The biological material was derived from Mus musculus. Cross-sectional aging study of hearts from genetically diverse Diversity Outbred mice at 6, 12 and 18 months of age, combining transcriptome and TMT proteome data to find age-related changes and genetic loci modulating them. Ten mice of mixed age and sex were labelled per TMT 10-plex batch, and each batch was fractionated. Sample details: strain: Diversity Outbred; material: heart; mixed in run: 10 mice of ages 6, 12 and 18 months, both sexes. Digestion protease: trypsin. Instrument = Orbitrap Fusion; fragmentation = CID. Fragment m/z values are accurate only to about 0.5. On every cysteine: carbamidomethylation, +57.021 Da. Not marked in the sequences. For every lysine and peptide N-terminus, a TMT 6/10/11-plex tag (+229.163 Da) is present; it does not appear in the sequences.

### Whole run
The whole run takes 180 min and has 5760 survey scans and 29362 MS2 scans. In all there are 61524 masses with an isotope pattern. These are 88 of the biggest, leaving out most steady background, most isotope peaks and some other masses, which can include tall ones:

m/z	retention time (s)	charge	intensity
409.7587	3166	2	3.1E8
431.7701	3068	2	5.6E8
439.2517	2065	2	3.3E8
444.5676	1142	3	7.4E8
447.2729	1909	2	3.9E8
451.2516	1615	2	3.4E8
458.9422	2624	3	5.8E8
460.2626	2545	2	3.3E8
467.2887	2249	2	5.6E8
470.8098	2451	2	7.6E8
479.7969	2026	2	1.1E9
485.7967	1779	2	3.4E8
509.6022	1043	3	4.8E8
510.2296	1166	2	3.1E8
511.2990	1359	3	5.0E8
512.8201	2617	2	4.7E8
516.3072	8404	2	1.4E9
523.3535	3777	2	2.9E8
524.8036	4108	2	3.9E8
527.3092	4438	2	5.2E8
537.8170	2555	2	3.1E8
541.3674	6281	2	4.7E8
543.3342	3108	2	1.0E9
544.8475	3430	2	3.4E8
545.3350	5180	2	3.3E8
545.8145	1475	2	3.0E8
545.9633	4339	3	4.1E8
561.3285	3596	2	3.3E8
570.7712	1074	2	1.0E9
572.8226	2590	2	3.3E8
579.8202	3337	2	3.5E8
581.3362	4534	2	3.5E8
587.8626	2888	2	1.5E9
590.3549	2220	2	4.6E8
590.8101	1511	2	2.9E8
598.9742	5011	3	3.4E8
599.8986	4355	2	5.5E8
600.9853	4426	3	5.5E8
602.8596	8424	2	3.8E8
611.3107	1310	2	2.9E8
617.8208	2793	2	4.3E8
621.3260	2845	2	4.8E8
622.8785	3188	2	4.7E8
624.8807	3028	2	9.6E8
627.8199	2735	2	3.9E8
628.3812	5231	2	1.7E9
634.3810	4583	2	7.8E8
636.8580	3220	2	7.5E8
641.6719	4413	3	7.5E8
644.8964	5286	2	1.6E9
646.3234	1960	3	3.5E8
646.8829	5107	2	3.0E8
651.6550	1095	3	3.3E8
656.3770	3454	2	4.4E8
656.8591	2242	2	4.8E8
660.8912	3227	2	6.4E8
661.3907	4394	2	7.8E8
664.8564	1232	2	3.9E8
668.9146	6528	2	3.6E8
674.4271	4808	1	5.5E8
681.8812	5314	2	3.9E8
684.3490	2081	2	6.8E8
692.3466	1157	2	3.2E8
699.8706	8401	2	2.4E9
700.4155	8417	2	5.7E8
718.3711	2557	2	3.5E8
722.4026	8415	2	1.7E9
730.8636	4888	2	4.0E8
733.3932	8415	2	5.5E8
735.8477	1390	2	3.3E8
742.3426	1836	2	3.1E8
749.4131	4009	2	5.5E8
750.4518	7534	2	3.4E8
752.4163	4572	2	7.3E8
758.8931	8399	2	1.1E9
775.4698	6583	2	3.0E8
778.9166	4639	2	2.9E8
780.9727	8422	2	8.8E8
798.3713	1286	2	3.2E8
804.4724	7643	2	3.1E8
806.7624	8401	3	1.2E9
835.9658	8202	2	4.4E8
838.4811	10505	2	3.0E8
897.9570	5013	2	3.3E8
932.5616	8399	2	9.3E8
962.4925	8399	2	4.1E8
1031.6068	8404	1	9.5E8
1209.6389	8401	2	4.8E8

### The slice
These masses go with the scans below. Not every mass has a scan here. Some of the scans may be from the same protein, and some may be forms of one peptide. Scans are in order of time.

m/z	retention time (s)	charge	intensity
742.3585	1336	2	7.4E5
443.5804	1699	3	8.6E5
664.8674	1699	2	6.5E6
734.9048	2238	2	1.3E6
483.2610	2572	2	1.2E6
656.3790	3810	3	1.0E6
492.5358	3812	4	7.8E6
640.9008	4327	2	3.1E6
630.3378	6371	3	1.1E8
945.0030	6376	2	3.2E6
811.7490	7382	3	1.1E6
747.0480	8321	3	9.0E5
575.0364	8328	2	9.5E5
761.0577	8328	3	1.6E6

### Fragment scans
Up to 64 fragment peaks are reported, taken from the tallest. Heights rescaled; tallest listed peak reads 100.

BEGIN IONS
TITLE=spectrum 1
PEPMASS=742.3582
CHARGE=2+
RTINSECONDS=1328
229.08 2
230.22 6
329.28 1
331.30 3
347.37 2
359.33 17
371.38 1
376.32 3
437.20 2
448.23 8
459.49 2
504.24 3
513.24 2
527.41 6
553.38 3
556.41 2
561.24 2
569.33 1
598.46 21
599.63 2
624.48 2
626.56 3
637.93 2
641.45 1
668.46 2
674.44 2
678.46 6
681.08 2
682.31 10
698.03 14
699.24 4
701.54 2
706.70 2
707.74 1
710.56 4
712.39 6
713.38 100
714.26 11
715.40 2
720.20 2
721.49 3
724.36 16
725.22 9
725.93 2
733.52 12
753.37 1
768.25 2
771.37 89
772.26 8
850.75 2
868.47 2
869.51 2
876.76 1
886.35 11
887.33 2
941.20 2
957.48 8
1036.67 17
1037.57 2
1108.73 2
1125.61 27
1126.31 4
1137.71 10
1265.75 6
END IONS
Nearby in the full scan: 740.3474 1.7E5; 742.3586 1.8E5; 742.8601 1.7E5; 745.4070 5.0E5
Peak labels: 331.30 = a1+, 347.37 = y3+, 359.33 = b1+, 448.23 = y4+, 527.41 = b3+, 598.46 = b4+, 599.63 = b4+ isotope, 713.38 = b5+, 714.26 = b5+ isotope, 733.52 = parent-H2O++, 771.37 = y7+, 772.26 = y7+ isotope, 868.47 = y8-H2O+, 886.35 = y8+, 887.33 = y8+ isotope, 957.48 = y9+, 1036.67 = b8+, 1037.57 = b8+ isotope, 1125.61 = y11+, 1137.71 = b9+, 1265.75 = b10+
Leading candidate: EPAADPPETQEA
Match probability: 99%
Could also be: n/a
Protein: Melanoma inhibitory activity protein 2 (Mia2, Q91ZV0)

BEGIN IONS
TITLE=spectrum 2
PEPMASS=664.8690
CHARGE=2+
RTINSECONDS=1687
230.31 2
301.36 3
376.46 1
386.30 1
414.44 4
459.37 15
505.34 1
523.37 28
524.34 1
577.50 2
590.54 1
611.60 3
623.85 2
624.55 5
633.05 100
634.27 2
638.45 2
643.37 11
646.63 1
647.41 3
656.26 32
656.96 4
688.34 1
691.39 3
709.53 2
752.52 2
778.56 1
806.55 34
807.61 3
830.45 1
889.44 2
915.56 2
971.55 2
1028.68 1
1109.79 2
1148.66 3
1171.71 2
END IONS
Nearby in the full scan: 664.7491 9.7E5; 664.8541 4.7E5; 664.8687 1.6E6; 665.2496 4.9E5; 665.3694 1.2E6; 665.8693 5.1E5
Peak labels: 301.36 = b1+, 414.44 = b2+, 523.37 = y2+, 524.34 = y2+ isotope, 577.50 = b3+, 638.45 = y3+, 656.26 = parent-H2O++, 691.39 = b4+, 806.55 = b5+, 807.61 = b5+ isotope
Leading candidate: AIYNN(+0.98)M(+15.99)K
Match probability: 99%
Could also be: n/a
Protein: Sarcoplasmic/endoplasmic reticulum calcium ATPase 2 (Atp2a2, O55143) (or a close relative)

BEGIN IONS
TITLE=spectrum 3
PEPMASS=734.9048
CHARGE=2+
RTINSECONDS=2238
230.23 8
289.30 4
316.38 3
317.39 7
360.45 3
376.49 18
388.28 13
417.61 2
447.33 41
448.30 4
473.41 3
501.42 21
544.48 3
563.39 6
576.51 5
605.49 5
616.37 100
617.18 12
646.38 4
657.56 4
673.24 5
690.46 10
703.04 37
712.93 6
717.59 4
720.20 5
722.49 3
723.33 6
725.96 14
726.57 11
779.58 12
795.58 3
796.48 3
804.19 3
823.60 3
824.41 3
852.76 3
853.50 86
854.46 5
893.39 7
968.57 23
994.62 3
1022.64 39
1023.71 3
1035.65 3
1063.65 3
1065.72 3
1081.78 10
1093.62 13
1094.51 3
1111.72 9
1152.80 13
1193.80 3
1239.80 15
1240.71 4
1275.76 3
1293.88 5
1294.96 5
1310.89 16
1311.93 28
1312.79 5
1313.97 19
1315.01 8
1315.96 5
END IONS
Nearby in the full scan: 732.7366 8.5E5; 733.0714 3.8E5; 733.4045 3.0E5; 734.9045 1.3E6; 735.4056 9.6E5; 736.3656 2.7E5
Peak labels: 289.30 = a1+, 317.39 = b1+, 360.45 = a2+, 376.49 = y1+, 388.28 = b2+, 447.33 = y2+, 448.30 = y2+ isotope, 473.41 = a3+, 501.42 = b3+, 576.51 = y3+, 616.37 = b4+, 617.18 = b4+ isotope, 690.46 = y4+, 725.96 = parent-H2O++, 779.58 = b5+, 853.50 = y5+, 854.46 = y5+ isotope, 893.39 = b6+, 968.57 = y6+, 994.62 = a7+, 1022.64 = b7+, 1023.71 = b7+ isotope, 1063.65 = y7-H2O+, 1065.72 = a8+, 1081.78 = y7+, 1093.62 = b8+, 1094.51 = b8+ isotope, 1152.80 = y8+
Leading candidate: SALDYNEAK
Match probability: 99%
Could also be: n/a
Protein: Sarcoplasmic/endoplasmic reticulum calcium ATPase 2 (Atp2a2, O55143) (or a close relative)

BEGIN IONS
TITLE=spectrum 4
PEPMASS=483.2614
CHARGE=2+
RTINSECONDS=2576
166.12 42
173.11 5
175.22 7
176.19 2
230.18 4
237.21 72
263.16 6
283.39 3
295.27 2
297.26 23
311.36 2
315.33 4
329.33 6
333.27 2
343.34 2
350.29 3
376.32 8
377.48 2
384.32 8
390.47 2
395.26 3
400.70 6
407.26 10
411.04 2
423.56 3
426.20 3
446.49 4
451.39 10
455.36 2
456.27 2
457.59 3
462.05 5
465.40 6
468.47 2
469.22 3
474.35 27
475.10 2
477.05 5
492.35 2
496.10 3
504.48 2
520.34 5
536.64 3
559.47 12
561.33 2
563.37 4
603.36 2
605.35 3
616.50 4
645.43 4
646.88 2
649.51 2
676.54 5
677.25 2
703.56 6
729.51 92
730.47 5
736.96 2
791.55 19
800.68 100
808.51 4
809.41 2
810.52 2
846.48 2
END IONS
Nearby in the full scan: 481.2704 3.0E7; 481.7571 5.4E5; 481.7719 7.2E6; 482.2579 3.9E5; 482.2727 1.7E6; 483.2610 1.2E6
Peak labels: 166.12 = y1+, 237.21 = y2+, 350.29 = y3+, 407.26 = y4+, 474.35 = parent-H2O++, 520.34 = y5+, 559.47 = b3+, 616.50 = b4+, 649.51 = y6+, 729.51 = b5+, 730.47 = b5+ isotope, 800.68 = b6+
Leading candidate: SEIGIAM(+15.99)
Match probability: 99%
Could also be: n/a
Protein: Sarcoplasmic/endoplasmic reticulum calcium ATPase 2 (Atp2a2, O55143)

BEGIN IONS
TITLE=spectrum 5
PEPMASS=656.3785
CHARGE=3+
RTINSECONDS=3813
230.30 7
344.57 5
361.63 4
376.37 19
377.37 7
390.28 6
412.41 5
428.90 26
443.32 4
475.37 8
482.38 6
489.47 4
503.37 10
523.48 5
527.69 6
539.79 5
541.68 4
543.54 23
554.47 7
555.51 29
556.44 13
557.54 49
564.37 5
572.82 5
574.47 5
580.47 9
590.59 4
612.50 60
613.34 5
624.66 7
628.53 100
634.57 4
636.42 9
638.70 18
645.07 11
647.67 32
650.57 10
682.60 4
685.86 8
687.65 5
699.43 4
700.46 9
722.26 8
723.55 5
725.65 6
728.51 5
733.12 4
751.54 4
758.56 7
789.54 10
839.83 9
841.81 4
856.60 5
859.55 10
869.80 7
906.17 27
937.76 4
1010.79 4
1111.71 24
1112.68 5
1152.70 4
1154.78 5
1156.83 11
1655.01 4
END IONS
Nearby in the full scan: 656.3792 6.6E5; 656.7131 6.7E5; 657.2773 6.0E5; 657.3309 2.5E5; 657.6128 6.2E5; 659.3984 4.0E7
Peak labels: 390.28 = b1+, 428.90 = y5++, 475.37 = a2+, 503.37 = b2+, 574.47 = b3+, 628.53 = y3-NH3+, 650.57 = parent-H2O+++, 687.65 = b4+, 733.12 = y11++, 758.56 = b5+, 789.54 = y12++, 856.60 = y5+, 859.55 = b6+, 1111.71 = b8+, 1112.68 = b8+ isotope
Leading candidate: CLALATHDNPLKR
Match probability: 99%
Could also be: n/a
Protein: Sarcoplasmic/endoplasmic reticulum calcium ATPase 2 (Atp2a2, O55143)

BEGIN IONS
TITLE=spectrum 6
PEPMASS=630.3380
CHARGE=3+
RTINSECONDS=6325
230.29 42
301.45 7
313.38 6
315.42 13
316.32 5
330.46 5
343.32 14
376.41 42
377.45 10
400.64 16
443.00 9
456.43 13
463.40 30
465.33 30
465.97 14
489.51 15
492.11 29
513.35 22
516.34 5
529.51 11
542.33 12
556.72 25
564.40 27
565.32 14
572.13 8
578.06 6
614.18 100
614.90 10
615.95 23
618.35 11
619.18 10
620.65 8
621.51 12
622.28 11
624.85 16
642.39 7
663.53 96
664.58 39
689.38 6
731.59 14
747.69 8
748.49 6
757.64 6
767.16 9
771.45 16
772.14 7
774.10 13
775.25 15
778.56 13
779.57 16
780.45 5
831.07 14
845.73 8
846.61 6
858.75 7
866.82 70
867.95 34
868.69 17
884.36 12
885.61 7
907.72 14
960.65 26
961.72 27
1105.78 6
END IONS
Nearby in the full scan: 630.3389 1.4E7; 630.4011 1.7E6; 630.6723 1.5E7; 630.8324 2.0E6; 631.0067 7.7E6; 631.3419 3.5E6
Peak labels: 315.42 = a1+, 343.32 = b1+, 376.41 = y1+, 377.45 = y1+ isotope, 456.43 = y6-H2O++, 463.40 = y2+, 465.33 = y6++, 513.35 = b3+, 556.72 = b8++, 564.40 = y3+, 578.06 = y8-H2O++, 614.18 = b9++, 663.53 = y4+, 664.58 = y4+ isotope, 757.64 = b12++, 774.10 = y12++, 778.56 = y5+, 845.73 = b6+, 846.61 = b6+ isotope, 960.65 = b7+
Leading candidate: IGIFGQDEDVTSK plus a sodium ion in place of a proton (+21.982 Da), site not determined
Match probability: 90%
Could also be: n/a
Protein: Sarcoplasmic/endoplasmic reticulum calcium ATPase 2 (Atp2a2, O55143)

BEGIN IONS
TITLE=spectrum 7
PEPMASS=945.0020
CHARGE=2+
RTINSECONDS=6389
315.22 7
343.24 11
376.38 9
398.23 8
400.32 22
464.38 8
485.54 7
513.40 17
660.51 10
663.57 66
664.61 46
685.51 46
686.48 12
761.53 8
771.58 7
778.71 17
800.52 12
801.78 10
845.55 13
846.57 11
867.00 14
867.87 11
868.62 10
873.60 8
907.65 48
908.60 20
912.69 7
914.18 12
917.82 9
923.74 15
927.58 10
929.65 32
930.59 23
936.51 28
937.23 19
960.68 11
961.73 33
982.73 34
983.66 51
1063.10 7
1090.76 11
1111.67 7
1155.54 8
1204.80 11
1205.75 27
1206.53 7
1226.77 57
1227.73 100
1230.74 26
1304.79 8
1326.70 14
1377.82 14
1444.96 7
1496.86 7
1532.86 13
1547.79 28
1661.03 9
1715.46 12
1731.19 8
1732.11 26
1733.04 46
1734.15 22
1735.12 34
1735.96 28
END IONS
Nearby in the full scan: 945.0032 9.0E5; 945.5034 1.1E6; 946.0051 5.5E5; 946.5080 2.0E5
Same neutral mass as scan 6, in a different charge state. A modification may sit on another residue here, which would move the fragments between the two sites. The peaks in common include scan 6's b1+, b3+, b6+, y1+, y4+ and y5+.
Peak labels: 315.22 = a1+, 343.24 = b1+, 376.38 = y1+, 400.32 = b2+, 485.54 = a3+, 513.40 = b3+, 660.51 = b4+, 663.57 = y4+, 761.53 = y5-NH3+, 778.71 = y5+, 845.55 = b6+, 907.65 = y6+, 908.60 = y6+ isotope, 982.73 = b7+, 1111.67 = b8+, 1226.77 = b9+, 1496.86 = b12-NH3+
Leading candidate: IGIFGQDEDVTSK + a sodium ion in place of a proton (+21.982 Da) (site open)
Match probability: 90%
Could also be: n/a
Protein: Sarcoplasmic/endoplasmic reticulum calcium ATPase 2 (Atp2a2, O55143)

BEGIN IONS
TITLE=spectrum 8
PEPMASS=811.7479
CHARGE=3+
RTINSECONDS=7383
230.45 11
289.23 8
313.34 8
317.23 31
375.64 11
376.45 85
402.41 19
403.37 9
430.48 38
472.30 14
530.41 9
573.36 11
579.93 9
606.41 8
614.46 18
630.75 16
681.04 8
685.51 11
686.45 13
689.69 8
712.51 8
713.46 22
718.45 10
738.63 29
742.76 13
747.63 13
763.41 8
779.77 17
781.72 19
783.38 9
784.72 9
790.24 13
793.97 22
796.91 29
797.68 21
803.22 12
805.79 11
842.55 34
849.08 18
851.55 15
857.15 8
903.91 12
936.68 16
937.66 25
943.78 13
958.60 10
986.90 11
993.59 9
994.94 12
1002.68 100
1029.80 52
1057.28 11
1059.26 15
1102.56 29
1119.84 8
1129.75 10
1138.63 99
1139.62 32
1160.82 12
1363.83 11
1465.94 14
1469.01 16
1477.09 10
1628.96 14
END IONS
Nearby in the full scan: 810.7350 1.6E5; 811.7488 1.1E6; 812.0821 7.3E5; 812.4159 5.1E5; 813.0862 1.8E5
Peak labels: 289.23 = a1+, 317.23 = b1+, 376.45 = y1+, 402.41 = a2+, 430.48 = b2+, 530.41 = y7++, 614.46 = b4+, 685.51 = a5+, 689.69 = y10++, 713.46 = b5+, 805.79 = parent-H2O+++, 842.55 = b6+, 993.59 = y16-H2O++, 1002.68 = y16++, 1029.80 = b17++, 1059.26 = y17++
Leading candidate: SLPSVETLGCTSVICSDK plus a sodium ion in place of a proton (+21.982 Da), site not determined
Match probability: 90%
Could also be: n/a
Protein: Sarcoplasmic/endoplasmic reticulum calcium ATPase 2 (Atp2a2, O55143) (or a close relative)

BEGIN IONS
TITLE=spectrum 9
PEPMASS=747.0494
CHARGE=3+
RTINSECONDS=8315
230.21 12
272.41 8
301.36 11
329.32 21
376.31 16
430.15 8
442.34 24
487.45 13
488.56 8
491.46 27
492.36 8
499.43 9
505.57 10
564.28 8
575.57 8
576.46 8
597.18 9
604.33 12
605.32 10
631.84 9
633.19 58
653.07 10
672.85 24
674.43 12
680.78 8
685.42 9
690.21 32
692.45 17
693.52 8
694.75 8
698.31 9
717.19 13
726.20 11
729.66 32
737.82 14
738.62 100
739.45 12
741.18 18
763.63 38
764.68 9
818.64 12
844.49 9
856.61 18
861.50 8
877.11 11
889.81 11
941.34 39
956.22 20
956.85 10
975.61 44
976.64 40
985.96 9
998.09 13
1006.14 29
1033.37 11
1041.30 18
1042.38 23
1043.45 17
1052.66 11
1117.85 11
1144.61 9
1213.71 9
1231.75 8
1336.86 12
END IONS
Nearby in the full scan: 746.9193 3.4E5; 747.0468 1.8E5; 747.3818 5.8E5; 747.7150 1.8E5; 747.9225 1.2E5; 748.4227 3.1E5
Peak labels: 301.36 = a1+, 329.32 = b1+, 442.34 = b2+, 487.45 = y4+, 564.28 = b9++, 633.19 = b10++, 653.07 = y11-H2O++, 674.43 = b4-H2O+, 680.78 = b11-H2O++, 690.21 = b11++, 692.45 = b4+, 693.52 = b4+ isotope, 738.62 = b12-H2O++ or y13++, 741.18 = parent-H2O+++, 763.63 = b5+, 764.68 = b5+ isotope, 844.49 = y7-NH3+, 861.50 = y7+, 877.11 = b14++, 941.34 = b15++, 956.22 = y17++, 975.61 = y8+, 1033.37 = b17++
Leading candidate: VLSYAPGPLDNDMQQLAR with a sodium ion in place of a proton (+21.982 Da) (unlocalised)
Match probability: 40%
Could also be: n/a
Protein: Sepiapterin reductase (Spr, Q64105), if the peptide is right

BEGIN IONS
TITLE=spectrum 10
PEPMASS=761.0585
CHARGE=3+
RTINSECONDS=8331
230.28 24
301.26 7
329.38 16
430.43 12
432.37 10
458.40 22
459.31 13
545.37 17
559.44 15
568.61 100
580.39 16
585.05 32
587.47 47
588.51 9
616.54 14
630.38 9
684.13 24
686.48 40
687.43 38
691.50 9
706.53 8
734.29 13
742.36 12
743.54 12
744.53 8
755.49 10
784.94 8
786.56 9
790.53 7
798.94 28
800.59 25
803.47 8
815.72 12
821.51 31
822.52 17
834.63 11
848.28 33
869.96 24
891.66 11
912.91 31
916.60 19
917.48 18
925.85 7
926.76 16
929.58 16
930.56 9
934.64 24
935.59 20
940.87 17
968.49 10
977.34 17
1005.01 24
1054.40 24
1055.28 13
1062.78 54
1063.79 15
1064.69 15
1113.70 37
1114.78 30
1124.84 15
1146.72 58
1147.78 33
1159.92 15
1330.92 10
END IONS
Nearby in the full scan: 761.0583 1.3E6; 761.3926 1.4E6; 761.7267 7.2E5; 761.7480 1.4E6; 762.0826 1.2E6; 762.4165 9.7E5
Peak labels: none
Leading candidate: no confident match

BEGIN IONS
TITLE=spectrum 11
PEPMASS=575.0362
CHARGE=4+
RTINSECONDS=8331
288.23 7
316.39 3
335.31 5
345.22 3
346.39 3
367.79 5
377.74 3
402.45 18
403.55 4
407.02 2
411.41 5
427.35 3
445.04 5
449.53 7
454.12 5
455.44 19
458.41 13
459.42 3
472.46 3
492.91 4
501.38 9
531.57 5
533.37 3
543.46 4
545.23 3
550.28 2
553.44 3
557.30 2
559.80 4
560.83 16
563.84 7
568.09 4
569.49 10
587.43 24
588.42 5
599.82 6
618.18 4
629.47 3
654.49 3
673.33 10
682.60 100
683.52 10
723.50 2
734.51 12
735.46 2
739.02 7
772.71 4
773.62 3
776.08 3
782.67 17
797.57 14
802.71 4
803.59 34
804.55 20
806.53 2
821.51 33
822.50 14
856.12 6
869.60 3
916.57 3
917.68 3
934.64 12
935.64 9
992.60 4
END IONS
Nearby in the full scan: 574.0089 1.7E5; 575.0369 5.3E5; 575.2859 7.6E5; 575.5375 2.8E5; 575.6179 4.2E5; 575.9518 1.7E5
Peak labels: 402.45 = y3+, 403.55 = y3+ isotope, 458.41 = b2+, 459.42 = b2+ isotope, 501.38 = y4+, 569.49 = b3-H2O+, 587.43 = b3+, 588.42 = b3+ isotope, 629.47 = y5+, 682.60 = y12++, 734.51 = b4+, 735.46 = b4+ isotope, 739.02 = y13++, 782.67 = y14++, 797.57 = y7-H2O+ or b12-H2O++, 803.59 = b5-H2O+, 804.55 = b5-H2O+ isotope, 821.51 = b5+, 822.50 = b5+ isotope, 856.12 = y15++, 916.57 = b6-H2O+, 934.64 = b6+, 935.64 = b6+ isotope
Leading candidate: VEEFSLPDALNEGQVQVR and a calcium ion in place of two protons (+37.947 Da), position not fixed by the fragments
Match probability: 90%
Could also be: n/a
Protein: Prostaglandin reductase 2 (Ptgr2, Q8VDQ1)

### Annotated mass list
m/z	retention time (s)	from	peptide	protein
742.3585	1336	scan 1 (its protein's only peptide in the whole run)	EPAADPPETQEA	Mia2 (rests on one peptide)
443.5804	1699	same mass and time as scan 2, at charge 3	AIYNN(+0.98)M(+15.99)K	Atp2a2 (or a close relative)
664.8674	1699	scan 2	AIYNN(+0.98)M(+15.99)K	Atp2a2 (or a close relative)
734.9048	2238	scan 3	SALDYNEAK	Atp2a2 (or a close relative)
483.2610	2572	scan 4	SEIGIAM(+15.99)	Atp2a2
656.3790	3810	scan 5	CLALATHDNPLKR	Atp2a2
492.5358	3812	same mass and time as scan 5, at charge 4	CLALATHDNPLKR	Atp2a2
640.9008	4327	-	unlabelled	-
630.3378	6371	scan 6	IGIFGQDEDVTSK and a sodium ion in place of a proton (+21.982 Da), position not fixed by the fragments	Atp2a2
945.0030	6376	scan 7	IGIFGQDEDVTSK with a sodium ion in place of a proton (+21.982 Da); the site is not settled	Atp2a2
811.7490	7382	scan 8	SLPSVETLGCTSVICSDK + a sodium ion in place of a proton (+21.982 Da) (site open)	Atp2a2 (or a close relative)
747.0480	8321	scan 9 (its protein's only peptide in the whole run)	VLSYAPGPLDNDMQQLAR and a sodium ion in place of a proton (+21.982 Da), position not fixed by the fragments (only a guess)	Spr, if the peptide is right (rests on one peptide)
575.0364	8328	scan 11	VEEFSLPDALNEGQVQVR with a calcium ion in place of two protons (+37.947 Da); the site is not settled	Ptgr2
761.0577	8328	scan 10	unlabelled	-

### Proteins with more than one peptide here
- Scans 2, 3, 4, 5, 6, 7 and 8: 6 peptides of Sarcoplasmic/endoplasmic reticulum calcium ATPase 2 (Atp2a2, O55143). These scans cover residues 335-352, 423-431, 560-572, 638-650, 713-719 and 751-757 of its 1044 residues. 3 of the peptides could also come from a close relative.